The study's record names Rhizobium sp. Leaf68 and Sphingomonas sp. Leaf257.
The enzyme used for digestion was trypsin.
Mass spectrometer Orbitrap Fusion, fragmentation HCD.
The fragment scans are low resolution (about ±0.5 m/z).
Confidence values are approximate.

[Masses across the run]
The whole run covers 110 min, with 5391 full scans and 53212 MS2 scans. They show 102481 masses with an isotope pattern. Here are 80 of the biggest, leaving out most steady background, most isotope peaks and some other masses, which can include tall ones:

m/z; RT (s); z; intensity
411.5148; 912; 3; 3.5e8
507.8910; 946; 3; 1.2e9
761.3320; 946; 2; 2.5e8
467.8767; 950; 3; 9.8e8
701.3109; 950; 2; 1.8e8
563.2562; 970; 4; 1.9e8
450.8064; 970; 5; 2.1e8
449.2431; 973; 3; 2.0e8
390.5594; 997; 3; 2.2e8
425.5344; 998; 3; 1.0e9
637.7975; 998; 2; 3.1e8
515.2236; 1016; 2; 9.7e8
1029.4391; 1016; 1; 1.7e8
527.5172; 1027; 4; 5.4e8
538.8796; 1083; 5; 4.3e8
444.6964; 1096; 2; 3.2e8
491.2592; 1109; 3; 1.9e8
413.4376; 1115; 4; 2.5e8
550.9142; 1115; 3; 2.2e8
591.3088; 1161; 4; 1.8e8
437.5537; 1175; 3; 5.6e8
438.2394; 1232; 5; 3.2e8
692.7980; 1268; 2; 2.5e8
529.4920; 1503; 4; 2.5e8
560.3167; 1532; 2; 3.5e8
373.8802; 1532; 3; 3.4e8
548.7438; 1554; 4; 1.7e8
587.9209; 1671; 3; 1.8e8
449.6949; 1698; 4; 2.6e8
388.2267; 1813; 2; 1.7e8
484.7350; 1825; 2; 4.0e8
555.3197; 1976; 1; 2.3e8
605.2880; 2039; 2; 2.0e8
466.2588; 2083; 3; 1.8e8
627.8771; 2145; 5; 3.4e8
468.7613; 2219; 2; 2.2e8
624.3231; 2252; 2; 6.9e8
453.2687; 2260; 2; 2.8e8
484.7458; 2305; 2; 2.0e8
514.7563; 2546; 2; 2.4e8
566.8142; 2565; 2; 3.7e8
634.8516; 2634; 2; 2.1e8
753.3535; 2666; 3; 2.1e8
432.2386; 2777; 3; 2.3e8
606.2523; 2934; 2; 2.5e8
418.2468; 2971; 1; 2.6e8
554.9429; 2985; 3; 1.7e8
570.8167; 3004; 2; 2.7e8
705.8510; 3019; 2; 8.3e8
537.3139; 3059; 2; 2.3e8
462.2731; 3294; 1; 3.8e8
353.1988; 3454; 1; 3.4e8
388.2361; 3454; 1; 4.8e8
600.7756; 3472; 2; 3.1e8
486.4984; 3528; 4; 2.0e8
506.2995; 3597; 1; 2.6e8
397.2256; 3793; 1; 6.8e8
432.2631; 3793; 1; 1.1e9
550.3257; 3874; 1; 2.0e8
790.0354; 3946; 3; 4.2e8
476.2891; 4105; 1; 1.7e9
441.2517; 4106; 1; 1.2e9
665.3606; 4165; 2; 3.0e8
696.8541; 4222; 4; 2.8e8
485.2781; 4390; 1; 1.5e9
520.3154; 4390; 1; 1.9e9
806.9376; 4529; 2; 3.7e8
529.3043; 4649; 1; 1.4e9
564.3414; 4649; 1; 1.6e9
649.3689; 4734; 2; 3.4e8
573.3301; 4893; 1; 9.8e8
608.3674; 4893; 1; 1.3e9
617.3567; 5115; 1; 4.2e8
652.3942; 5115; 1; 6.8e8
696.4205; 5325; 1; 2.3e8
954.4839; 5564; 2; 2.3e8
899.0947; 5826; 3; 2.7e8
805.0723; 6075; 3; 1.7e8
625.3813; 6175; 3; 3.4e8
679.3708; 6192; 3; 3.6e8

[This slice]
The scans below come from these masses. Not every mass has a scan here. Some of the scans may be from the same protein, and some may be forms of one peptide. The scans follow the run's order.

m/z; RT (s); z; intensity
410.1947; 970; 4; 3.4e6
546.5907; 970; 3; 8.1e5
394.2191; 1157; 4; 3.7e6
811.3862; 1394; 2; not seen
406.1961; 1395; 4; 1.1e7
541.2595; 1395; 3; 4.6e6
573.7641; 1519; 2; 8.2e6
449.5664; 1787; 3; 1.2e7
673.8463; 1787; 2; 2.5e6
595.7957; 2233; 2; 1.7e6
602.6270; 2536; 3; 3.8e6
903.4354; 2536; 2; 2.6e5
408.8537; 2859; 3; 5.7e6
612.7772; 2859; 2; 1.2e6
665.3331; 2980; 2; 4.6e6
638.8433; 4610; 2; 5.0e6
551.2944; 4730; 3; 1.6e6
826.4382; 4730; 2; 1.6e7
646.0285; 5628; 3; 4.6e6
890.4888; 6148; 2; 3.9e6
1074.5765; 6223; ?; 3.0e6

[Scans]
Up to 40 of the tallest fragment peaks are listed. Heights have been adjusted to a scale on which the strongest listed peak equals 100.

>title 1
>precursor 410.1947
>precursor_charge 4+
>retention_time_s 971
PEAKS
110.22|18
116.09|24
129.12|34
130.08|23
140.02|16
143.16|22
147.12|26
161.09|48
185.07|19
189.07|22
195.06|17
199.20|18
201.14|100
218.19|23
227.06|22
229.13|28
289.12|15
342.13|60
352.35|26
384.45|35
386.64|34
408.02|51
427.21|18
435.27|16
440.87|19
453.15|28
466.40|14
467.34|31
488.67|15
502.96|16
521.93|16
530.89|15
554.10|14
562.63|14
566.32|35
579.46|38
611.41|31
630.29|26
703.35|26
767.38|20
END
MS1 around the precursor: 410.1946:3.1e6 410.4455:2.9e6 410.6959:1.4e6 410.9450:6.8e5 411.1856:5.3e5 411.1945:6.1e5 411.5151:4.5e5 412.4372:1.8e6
Potential peptides:
1. VETSPEDIHGM(+15.99)HAAK - 99%
Source protein: Pyruvate, phosphate dikinase (NS319_17875, A0A147HS28, Sphingomonas sanguinis)
Ions assigned:
m/z 110.22: imm H
m/z 129.12: y1-H2O
m/z 147.12: y1
m/z 201.14: a2
m/z 218.19: y2
m/z 229.13: b2
m/z 289.12: y3
m/z 384.45: y7 2+
m/z 408.02: y11 3+
m/z 427.21: b8-H2O 2+
m/z 440.87: y8 2+
m/z 562.63: y10 2+
m/z 611.41: y11 2+
m/z 630.29: y6
m/z 767.38: y7

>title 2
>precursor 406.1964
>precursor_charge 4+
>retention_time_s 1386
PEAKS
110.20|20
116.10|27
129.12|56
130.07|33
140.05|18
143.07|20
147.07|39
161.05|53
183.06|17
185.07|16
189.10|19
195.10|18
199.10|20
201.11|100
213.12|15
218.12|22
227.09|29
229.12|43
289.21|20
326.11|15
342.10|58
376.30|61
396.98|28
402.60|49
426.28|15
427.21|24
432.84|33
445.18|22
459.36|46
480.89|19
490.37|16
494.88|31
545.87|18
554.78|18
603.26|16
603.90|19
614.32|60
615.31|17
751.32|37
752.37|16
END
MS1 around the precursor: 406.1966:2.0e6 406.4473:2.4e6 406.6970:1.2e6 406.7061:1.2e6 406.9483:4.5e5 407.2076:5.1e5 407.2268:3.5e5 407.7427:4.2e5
Compared with scan 1, the neutral mass is about 15.99 Da lighter. The peaks in common include scan 1's b2, y1, y2 and y3. Moved by the same mass, divided by the ion's charge: scan 1's y6 to 614.32, y7 to 751.32, y7 2+ to 376.30, y8 2+ to 432.84, y10 2+ to 554.78.
Potential peptides:
1. VETSPEDIHGMHAAK - 99%
Source protein: Pyruvate, phosphate dikinase (NS319_17875, A0A147HS28, Sphingomonas sanguinis)
Ions assigned:
m/z 110.20: imm H
m/z 129.12: y1-H2O
m/z 147.07: y1
m/z 201.11: a2
m/z 218.12: y2
m/z 229.12: b2
m/z 289.21: y3
m/z 376.30: y7 2+
m/z 402.60: y11 3+
m/z 426.28: y4
m/z 427.21: b8-H2O 2+
m/z 432.84: y8 2+
m/z 490.37: y9 2+
m/z 545.87: y10-H2O 2+
m/z 554.78: y10 2+
m/z 603.26: y11 2+
m/z 614.32: y6
m/z 751.32: y7
m/z 752.37: y7 isotope

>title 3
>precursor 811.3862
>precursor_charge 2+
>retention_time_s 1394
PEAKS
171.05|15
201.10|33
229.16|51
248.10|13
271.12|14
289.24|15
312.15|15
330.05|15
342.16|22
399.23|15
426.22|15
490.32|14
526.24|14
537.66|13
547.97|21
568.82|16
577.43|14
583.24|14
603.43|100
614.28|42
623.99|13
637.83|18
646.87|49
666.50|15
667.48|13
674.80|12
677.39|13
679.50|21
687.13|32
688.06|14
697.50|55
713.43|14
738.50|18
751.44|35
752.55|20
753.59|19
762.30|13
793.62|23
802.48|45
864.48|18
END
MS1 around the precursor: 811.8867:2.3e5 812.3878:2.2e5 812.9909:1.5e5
The same neutral mass as scan 2, in a different charge state and at about the same time. The peaks in common include scan 2's b2, y3, y4, y6, y7, y9 2+ and y11 2+.
Potential peptides:
1. VETSPEDIHGMHAAK - 99%
Source protein: Pyruvate, phosphate dikinase (NS319_17875, A0A147HS28, Sphingomonas sanguinis)
Ions assigned:
m/z 201.10: a2
m/z 229.16: b2
m/z 271.12: y3-H2O
m/z 289.24: y3
m/z 312.15: b3-H2O
m/z 330.05: b3
m/z 399.23: b4-H2O
m/z 426.22: y4
m/z 490.32: y9 2+
m/z 603.43: y11 2+
m/z 614.28: y6
m/z 646.87: y12 2+
m/z 697.50: y13 2+
m/z 738.50: b14 2+
m/z 751.44: y7
m/z 752.55: y7 isotope
m/z 802.48: parent-H2O 2+
m/z 864.48: y8

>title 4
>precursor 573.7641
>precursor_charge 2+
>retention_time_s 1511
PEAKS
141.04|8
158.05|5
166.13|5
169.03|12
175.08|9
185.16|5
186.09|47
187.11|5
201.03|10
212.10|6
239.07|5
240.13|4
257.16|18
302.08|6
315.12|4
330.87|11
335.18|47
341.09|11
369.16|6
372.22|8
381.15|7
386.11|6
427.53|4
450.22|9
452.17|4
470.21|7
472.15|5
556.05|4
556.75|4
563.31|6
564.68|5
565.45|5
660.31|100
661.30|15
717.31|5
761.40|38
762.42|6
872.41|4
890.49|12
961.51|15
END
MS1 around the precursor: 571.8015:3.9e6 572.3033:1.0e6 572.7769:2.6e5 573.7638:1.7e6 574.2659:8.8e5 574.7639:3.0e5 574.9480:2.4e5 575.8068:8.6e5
Potential peptides:
1. ANAETPLDC(+57.02)R - 99%
Source protein: Pyruvate, phosphate dikinase (NS319_17875, A0A147HS28, Sphingomonas sanguinis)
Ions assigned:
m/z 169.03: b2-NH3
m/z 175.08: y1
m/z 186.09: b2
m/z 239.07: b3-H2O
m/z 257.16: b3
m/z 330.87: y5 2+
m/z 335.18: y2
m/z 369.16: b4-NH3
m/z 372.22: y6-H2O 2+
m/z 381.15: y6 2+
m/z 386.11: b4
m/z 450.22: y3
m/z 470.21: b5-NH3
m/z 563.31: y4
m/z 660.31: y5
m/z 661.30: y5 isotope
m/z 761.40: y6
m/z 762.42: y6 isotope
m/z 872.41: y7-H2O
m/z 890.49: y7
m/z 961.51: y8

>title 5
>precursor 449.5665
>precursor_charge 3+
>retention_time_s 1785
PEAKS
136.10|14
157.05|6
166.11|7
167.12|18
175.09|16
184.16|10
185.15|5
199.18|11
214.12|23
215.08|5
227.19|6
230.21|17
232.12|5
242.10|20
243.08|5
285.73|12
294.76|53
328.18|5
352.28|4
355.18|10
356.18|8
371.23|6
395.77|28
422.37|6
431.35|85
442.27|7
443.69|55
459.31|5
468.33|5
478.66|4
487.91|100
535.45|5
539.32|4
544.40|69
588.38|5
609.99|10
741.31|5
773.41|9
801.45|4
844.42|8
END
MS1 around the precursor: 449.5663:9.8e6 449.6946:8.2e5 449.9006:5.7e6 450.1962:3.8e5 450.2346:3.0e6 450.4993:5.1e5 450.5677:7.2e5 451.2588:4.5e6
Potential peptides:
1. QMILASDEAGRR - 99%
Source protein: Pyruvate, phosphate dikinase (NS319_17875, A0A147HS28, Sphingomonas sanguinis)
Ions assigned:
m/z 166.11: y2 2+
m/z 175.09: y1
m/z 230.21: y4 2+
m/z 232.12: a2
m/z 242.10: b2-H2O
m/z 294.76: y5 2+
m/z 352.28: y6 2+
m/z 355.18: b3-H2O
m/z 395.77: y7 2+
m/z 422.37: y8-H2O 2+
m/z 431.35: y8 2+
m/z 442.27: y4-NH3
m/z 443.69: parent-H2O 3+
m/z 459.31: y4
m/z 468.33: b4-H2O
m/z 487.91: y9 2+
m/z 535.45: y10-H2O 2+
m/z 539.32: b5-H2O
m/z 544.40: y10 2+
m/z 588.38: y5
m/z 609.99: y11 2+
m/z 741.31: b7-H2O
m/z 773.41: y7-NH3
m/z 844.42: y8-NH3

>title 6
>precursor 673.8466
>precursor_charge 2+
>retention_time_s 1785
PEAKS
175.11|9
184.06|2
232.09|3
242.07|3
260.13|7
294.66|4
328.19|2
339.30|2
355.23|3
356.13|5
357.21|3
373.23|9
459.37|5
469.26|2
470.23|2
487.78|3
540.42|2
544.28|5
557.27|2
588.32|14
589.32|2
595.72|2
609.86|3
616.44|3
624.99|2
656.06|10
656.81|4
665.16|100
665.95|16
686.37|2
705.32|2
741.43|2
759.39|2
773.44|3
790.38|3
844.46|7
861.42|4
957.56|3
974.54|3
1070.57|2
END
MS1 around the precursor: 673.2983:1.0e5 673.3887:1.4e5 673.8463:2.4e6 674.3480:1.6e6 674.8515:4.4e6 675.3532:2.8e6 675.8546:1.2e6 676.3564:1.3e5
The same neutral mass as scan 5, in a different charge state and at about the same time. The peaks in common include that scan's y1, y4, y5, y9 2+, y10 2+ and y11 2+.
Potential peptides:
1. QMILASDEAGRR - 99%
Source protein: Pyruvate, phosphate dikinase (NS319_17875, A0A147HS28, Sphingomonas sanguinis)
Ions assigned:
m/z 175.11: y1
m/z 232.09: a2
m/z 242.07: b2-H2O
m/z 260.13: b2
m/z 355.23: b3-H2O
m/z 356.13: b3-NH3
m/z 373.23: b3
m/z 459.37: y4
m/z 469.26: b4-NH3
m/z 487.78: y9 2+
m/z 540.42: b5-NH3
m/z 544.28: y10 2+
m/z 557.27: b5
m/z 588.32: y5
m/z 589.32: y5 isotope
m/z 609.86: y11 2+
m/z 616.44: a6
m/z 665.16: parent-H2O 2+
m/z 686.37: y6-NH3
m/z 741.43: b7-H2O
m/z 759.39: b7
m/z 773.44: y7-NH3
m/z 790.38: y7
m/z 844.46: y8-NH3
m/z 861.42: y8
m/z 957.56: y9-NH3
m/z 974.54: y9
m/z 1070.57: y10-NH3

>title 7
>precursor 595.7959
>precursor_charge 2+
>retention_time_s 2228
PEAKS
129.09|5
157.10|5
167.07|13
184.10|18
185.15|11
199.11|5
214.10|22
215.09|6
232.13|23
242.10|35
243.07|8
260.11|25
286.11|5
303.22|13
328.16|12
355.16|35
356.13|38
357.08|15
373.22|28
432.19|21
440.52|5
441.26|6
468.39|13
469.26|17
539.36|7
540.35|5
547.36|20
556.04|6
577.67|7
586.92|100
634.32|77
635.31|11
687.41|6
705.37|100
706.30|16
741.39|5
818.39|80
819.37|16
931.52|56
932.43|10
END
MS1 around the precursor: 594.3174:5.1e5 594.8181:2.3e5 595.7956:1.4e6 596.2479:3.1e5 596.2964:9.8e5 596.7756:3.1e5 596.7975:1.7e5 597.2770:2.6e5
Compared with scan 6, the neutral mass is about 156.10 Da lighter. Recurring here: scan 6's b2 and b3. Shifted by that mass: that scan's y4 to 303.22 (y3 here), y5 to 432.19 (y4 here), y7 to 634.32 (y6 here), y8 to 705.37 (y7 here), y9 to 818.39 (y8 here).
Potential peptides:
1. QMILASDEAGR - 99%
Source protein: Pyruvate, phosphate dikinase (NS319_17875, A0A147HS28, Sphingomonas sanguinis)
Ions assigned:
m/z 157.10: y1-H2O
m/z 214.10: y2-H2O
m/z 232.13: y2 or a2
m/z 242.10: b2-H2O
m/z 260.11: b2
m/z 286.11: y3-NH3
m/z 303.22: y3
m/z 355.16: b3-H2O
m/z 356.13: b3-NH3
m/z 373.22: b3
m/z 432.19: y4
m/z 468.39: b4-H2O
m/z 469.26: b4-NH3
m/z 539.36: b5-H2O
m/z 547.36: y5
m/z 586.92: parent-H2O 2+
m/z 634.32: y6
m/z 635.31: y6 isotope
m/z 687.41: y7-H2O
m/z 705.37: y7
m/z 706.30: y7 isotope
m/z 741.39: b7-H2O
m/z 818.39: y8
m/z 819.37: y8 isotope
m/z 931.52: y9
m/z 932.43: y9 isotope

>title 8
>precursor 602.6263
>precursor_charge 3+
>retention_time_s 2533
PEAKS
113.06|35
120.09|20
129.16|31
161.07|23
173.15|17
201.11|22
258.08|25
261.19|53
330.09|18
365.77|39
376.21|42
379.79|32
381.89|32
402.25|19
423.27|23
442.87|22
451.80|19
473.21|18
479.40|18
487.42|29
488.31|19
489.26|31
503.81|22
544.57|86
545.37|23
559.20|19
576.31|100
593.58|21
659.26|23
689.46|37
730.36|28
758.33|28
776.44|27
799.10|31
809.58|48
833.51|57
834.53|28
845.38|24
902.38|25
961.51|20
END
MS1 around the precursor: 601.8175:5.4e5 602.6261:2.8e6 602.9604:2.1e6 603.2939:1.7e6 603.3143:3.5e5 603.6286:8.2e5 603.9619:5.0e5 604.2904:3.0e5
Potential peptides:
1. GMGRPC(+57.02)VSGAGSLSIDNK - 99%
Source protein: Pyruvate, phosphate dikinase (NS319_17875, A0A147HS28, Sphingomonas sanguinis)
Ions assigned:
m/z 129.16: y1-H2O
m/z 161.07: a2
m/z 261.19: y2
m/z 330.09: b6 2+
m/z 376.21: y3
m/z 379.79: b7 2+
m/z 402.25: b4
m/z 423.27: b8 2+
m/z 442.87: b9-H2O 2+
m/z 451.80: b9 2+
m/z 487.42: b10 2+
m/z 489.26: y4
m/z 559.20: b12 2+ or y5-NH3
m/z 576.31: y5
m/z 659.26: b6
m/z 689.46: y6
m/z 730.36: a7
m/z 758.33: b7
m/z 776.44: y7
m/z 809.58: y16 2+
m/z 833.51: y8
m/z 834.53: y8 isotope
m/z 845.38: b8
m/z 902.38: b9
m/z 961.51: y10

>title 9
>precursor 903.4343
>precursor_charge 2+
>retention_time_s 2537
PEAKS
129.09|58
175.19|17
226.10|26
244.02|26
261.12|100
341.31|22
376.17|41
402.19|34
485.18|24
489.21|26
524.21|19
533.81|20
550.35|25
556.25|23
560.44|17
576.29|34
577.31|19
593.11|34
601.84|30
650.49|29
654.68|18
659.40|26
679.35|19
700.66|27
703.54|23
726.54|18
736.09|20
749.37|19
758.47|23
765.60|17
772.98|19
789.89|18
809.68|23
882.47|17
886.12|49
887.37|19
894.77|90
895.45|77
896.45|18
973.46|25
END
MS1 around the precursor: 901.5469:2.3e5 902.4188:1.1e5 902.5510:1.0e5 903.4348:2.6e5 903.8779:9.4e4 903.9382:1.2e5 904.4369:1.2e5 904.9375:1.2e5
Same neutral mass as scan 8, in a different charge state and at about the same time. Shared peaks include scan 8's b4, y2, y3, y4, y5 and y16 2+.
Potential peptides:
1. GMGRPC(+57.02)VSGAGSLSIDNK - 99%
Source protein: Pyruvate, phosphate dikinase (NS319_17875, A0A147HS28, Sphingomonas sanguinis)
Ions assigned:
m/z 129.09: y1-H2O
m/z 261.12: y2
m/z 376.17: y3
m/z 402.19: b4
m/z 489.21: y4
m/z 576.29: y5
m/z 659.40: b6 or b14 2+
m/z 758.47: b7 or y7-H2O
m/z 809.68: y16 2+
m/z 894.77: parent-H2O 2+
m/z 973.46: b10

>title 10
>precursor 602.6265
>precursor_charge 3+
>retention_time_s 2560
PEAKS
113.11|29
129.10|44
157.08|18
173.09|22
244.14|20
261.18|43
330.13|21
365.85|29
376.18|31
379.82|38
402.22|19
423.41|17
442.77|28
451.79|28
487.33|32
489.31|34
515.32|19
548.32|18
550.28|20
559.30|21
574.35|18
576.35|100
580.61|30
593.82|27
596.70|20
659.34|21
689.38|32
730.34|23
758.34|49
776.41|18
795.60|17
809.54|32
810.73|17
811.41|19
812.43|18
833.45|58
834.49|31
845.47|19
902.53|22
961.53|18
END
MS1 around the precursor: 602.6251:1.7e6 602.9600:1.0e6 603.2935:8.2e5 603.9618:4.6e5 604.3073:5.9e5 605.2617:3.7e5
Same precursor as scan 8 and at about the same time. Shared peaks include scan 8's y3, y4, y5, y6, y7, y8, y10 and y16 2+.
Potential peptides:
1. GMGRPC(+57.02)VSGAGSLSIDNK - 99%
Source protein: Pyruvate, phosphate dikinase (NS319_17875, A0A147HS28, Sphingomonas sanguinis)
Ions assigned:
m/z 129.10: y1-H2O
m/z 244.14: y2-NH3
m/z 261.18: y2
m/z 330.13: b6 2+
m/z 376.18: y3
m/z 379.82: b7 2+
m/z 402.22: b4
m/z 423.41: b8 2+
m/z 442.77: b9-H2O 2+
m/z 451.79: b9 2+
m/z 487.33: b10 2+
m/z 489.31: y4
m/z 550.28: b12-H2O 2+
m/z 559.30: b12 2+ or y5-NH3
m/z 574.35: y12 2+
m/z 576.35: y5
m/z 596.70: parent-H2O 3+
m/z 659.34: b6 or b14 2+
m/z 689.38: y6
m/z 730.34: a7
m/z 758.34: b7
m/z 776.41: y7
m/z 809.54: y16 2+
m/z 833.45: y8
m/z 834.49: y8 isotope
m/z 845.47: b8
m/z 902.53: b9
m/z 961.53: y10

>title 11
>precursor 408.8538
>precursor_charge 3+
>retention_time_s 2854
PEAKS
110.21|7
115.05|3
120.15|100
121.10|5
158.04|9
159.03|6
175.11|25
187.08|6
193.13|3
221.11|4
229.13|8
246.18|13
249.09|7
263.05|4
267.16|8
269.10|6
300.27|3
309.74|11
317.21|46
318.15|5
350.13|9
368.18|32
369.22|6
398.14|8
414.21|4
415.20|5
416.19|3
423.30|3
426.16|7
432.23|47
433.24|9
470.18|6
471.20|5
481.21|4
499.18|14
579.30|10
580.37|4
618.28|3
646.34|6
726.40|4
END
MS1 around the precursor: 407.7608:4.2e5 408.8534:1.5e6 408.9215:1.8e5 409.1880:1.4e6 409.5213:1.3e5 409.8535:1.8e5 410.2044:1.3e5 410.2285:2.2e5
Potential peptides:
1. TEHMFFDAAR - 99%
Source protein: Pyruvate, phosphate dikinase (NS319_17875, A0A147HS28, Sphingomonas sanguinis)
Ions assigned:
m/z 110.21: imm H
m/z 120.15: imm F
m/z 158.04: y1-NH3
m/z 175.11: y1
m/z 229.13: y2-NH3
m/z 246.18: y2
m/z 300.27: y3-NH3
m/z 317.21: y3
m/z 350.13: b3-H2O
m/z 368.18: b3
m/z 369.22: b3 isotope
m/z 414.21: y4-H2O
m/z 415.20: y4-NH3
m/z 432.23: y4
m/z 433.24: y4 isotope
m/z 499.18: b4
m/z 579.30: y5
m/z 580.37: y5 isotope
m/z 646.34: b5
m/z 726.40: y6

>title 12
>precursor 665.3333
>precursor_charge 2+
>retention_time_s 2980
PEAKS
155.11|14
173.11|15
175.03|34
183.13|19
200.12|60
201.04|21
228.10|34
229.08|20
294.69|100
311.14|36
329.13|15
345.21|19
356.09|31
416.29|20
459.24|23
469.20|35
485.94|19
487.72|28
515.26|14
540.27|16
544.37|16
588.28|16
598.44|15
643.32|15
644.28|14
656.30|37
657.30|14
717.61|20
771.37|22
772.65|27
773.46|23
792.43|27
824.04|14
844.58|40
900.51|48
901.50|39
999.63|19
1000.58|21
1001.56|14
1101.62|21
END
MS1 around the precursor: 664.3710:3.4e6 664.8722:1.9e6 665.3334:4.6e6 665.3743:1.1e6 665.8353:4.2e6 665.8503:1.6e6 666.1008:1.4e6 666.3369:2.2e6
Relative to scan 5, this peptide measures about 17.03 Da lighter. The peaks in common include that scan's y1, y4, y5, y9 2+ and y10 2+.
Potential peptides:
1. (-17.03)-QMILASDEAGRR - 99%
Source protein: Pyruvate, phosphate dikinase (NS319_17875, A0A147HS28, Sphingomonas sanguinis)
Ions assigned:
m/z 175.03: y1
m/z 356.09: b3
m/z 459.24: y4
m/z 469.20: b4
m/z 487.72: y9 2+
m/z 540.27: b5
m/z 544.37: y10 2+
m/z 588.28: y5
m/z 656.30: parent-H2O 2+
m/z 999.63: b10

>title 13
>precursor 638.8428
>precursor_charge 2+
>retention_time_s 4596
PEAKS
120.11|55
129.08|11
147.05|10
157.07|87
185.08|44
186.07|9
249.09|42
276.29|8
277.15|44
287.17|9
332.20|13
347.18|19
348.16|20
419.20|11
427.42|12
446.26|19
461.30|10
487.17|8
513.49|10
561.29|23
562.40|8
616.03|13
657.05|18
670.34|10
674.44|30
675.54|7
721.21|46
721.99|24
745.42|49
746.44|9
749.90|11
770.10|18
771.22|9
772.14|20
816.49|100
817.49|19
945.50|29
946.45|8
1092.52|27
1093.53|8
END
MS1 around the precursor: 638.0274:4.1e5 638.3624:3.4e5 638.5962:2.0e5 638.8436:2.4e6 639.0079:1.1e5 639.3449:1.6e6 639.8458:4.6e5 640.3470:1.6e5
Potential peptides:
1. AIFEAALDVAEK - 99%
Source protein: Pyruvate, phosphate dikinase (NS319_17875, A0A147HS28, Sphingomonas sanguinis)
Ions assigned:
m/z 120.11: imm F
m/z 129.08: y1-H2O
m/z 147.05: y1
m/z 157.07: a2
m/z 185.08: b2
m/z 276.29: y2
m/z 332.20: b3
m/z 347.18: y3
m/z 446.26: y4
m/z 461.30: b4
m/z 561.29: y5
m/z 562.40: y5 isotope
m/z 674.44: y6
m/z 675.54: y6 isotope
m/z 745.42: y7
m/z 746.44: y7 isotope
m/z 816.49: y8
m/z 817.49: y8 isotope
m/z 945.50: y9
m/z 946.45: y9 isotope
m/z 1092.52: y10
m/z 1093.53: y10 isotope

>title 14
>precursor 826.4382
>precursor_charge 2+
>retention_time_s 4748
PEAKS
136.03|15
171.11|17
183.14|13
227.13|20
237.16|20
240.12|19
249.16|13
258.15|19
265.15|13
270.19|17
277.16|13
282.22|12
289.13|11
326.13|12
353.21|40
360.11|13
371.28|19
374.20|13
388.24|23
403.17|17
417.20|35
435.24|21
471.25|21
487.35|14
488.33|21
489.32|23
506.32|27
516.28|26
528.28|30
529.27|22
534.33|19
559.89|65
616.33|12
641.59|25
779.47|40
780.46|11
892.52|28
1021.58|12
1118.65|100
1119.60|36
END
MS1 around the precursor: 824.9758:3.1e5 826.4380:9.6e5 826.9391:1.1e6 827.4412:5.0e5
Potential peptides:
1. LGVTYPEIYEIQAR - 99%
Source protein: Pyruvate, phosphate dikinase (NS319_17875, A0A147HS28, Sphingomonas sanguinis)
Ions assigned:
m/z 136.03: imm Y
m/z 171.11: b2
m/z 270.19: b3
m/z 353.21: b4-H2O
m/z 371.28: b4
m/z 374.20: y3
m/z 487.35: y4
m/z 506.32: a5
m/z 516.28: b5-H2O
m/z 534.33: b5
m/z 559.89: y9 2+
m/z 616.33: y5
m/z 641.59: y10 2+
m/z 779.47: y6
m/z 780.46: y6 isotope
m/z 892.52: y7
m/z 1021.58: y8
m/z 1118.65: y9
m/z 1119.60: y9 isotope

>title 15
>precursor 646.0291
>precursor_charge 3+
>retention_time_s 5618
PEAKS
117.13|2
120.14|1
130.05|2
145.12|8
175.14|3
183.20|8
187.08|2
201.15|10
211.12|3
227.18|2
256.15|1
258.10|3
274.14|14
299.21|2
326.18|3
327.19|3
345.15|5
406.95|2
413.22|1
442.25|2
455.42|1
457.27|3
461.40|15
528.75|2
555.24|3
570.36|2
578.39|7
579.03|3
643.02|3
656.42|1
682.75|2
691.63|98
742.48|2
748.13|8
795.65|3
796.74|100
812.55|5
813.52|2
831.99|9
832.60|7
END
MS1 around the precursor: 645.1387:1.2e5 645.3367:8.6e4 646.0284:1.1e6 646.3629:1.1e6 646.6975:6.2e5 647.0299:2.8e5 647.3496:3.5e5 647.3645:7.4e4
Potential peptides:
1. SGEAPIPEVMIPLVATRR - 99%
Source protein: Pyruvate, phosphate dikinase (NS319_17875, A0A147HS28, Sphingomonas sanguinis)
Ions assigned:
m/z 117.13: a2
m/z 145.12: b2
m/z 175.14: y1
m/z 274.14: b3
m/z 327.19: b4-H2O
m/z 345.15: b4
m/z 442.25: b5
m/z 461.40: y12 3+
m/z 555.24: b6
m/z 578.39: y10 2+
m/z 643.02: y11 2+
m/z 691.63: y12 2+
m/z 748.13: y13 2+
m/z 796.74: y14 2+
m/z 812.55: y7
m/z 813.52: y7 isotope
m/z 831.99: y15 2+

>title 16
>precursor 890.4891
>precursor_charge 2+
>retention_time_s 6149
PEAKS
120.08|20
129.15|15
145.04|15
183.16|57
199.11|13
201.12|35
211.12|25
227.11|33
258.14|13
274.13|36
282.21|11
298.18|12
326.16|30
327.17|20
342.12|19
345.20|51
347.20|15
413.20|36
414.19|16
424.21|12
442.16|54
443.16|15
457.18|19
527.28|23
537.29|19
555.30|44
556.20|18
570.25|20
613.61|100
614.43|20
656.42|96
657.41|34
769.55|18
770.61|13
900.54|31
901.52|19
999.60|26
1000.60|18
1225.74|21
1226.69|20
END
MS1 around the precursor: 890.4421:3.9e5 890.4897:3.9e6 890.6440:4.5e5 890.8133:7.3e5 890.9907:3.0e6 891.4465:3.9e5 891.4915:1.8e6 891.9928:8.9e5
Relative to scan 15, the neutral mass is about 156.10 Da lighter. Recurring here: scan 15's b2, b3, b4, b5 and b6. Shifted by that mass, divided by the ion's charge: that scan's y7 to 656.42 (y6 here), y12 2+ to 613.61 (y11 2+ here).
Potential peptides:
1. SGEAPIPEVMIPLVATR - 99%
Source protein: Pyruvate, phosphate dikinase (NS319_17875, A0A147HS28, Sphingomonas sanguinis)
Ions assigned:
m/z 145.04: b2
m/z 258.14: y2-H2O
m/z 274.13: b3
m/z 345.20: b4
m/z 347.20: y3
m/z 424.21: b5-H2O
m/z 442.16: b5
m/z 443.16: b5 isotope
m/z 527.28: a6
m/z 537.29: b6-H2O
m/z 555.30: b6
m/z 556.20: b6 isotope
m/z 613.61: y11 2+
m/z 656.42: y6
m/z 657.41: y6 isotope
m/z 769.55: y7
m/z 900.54: y8
m/z 901.52: y8 isotope
m/z 999.60: y9
m/z 1000.60: y9 isotope
m/z 1225.74: y11
m/z 1226.69: y11 isotope

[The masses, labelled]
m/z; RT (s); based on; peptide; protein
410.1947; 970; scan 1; VETSPEDIHGM(+15.99)HAAK; Pyruvate, phosphate dikinase (A0A147HS28)
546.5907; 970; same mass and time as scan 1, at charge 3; VETSPEDIHGM(+15.99)HAAK; Pyruvate, phosphate dikinase (A0A147HS28)
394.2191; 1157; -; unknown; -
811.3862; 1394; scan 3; VETSPEDIHGMHAAK; Pyruvate, phosphate dikinase (A0A147HS28)
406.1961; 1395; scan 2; VETSPEDIHGMHAAK; Pyruvate, phosphate dikinase (A0A147HS28)
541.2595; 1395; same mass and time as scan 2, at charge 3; VETSPEDIHGMHAAK; Pyruvate, phosphate dikinase (A0A147HS28)
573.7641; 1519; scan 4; ANAETPLDC(+57.02)R; Pyruvate, phosphate dikinase (A0A147HS28)
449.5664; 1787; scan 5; QMILASDEAGRR; Pyruvate, phosphate dikinase (A0A147HS28)
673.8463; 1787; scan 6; QMILASDEAGRR; Pyruvate, phosphate dikinase (A0A147HS28)
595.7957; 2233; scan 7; QMILASDEAGR; Pyruvate, phosphate dikinase (A0A147HS28)
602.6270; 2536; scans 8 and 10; GMGRPC(+57.02)VSGAGSLSIDNK; Pyruvate, phosphate dikinase (A0A147HS28)
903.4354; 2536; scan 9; GMGRPC(+57.02)VSGAGSLSIDNK; Pyruvate, phosphate dikinase (A0A147HS28)
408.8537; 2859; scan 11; TEHMFFDAAR; Pyruvate, phosphate dikinase (A0A147HS28)
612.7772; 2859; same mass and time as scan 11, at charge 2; TEHMFFDAAR; Pyruvate, phosphate dikinase (A0A147HS28)
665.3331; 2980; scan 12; (-17.03)-QMILASDEAGRR; Pyruvate, phosphate dikinase (A0A147HS28)
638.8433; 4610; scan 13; AIFEAALDVAEK; Pyruvate, phosphate dikinase (A0A147HS28)
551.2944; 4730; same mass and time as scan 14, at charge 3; LGVTYPEIYEIQAR; Pyruvate, phosphate dikinase (A0A147HS28)
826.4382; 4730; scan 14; LGVTYPEIYEIQAR; Pyruvate, phosphate dikinase (A0A147HS28)
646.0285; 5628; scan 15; SGEAPIPEVMIPLVATRR; Pyruvate, phosphate dikinase (A0A147HS28)
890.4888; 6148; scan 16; SGEAPIPEVMIPLVATR; Pyruvate, phosphate dikinase (A0A147HS28)
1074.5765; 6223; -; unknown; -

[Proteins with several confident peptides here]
- Scans 1, 2, 3, 4, 5, 6, 7, 8, 9, 10, 11, 12, 13, 14, 15 and 16: 10 peptides of Pyruvate, phosphate dikinase (NS319_17875, A0A147HS28, Sphingomonas sanguinis). These scans cover residues 441-455, 474-491, 550-559, 574-583, 589-600 and 681-724 of its 886 residues.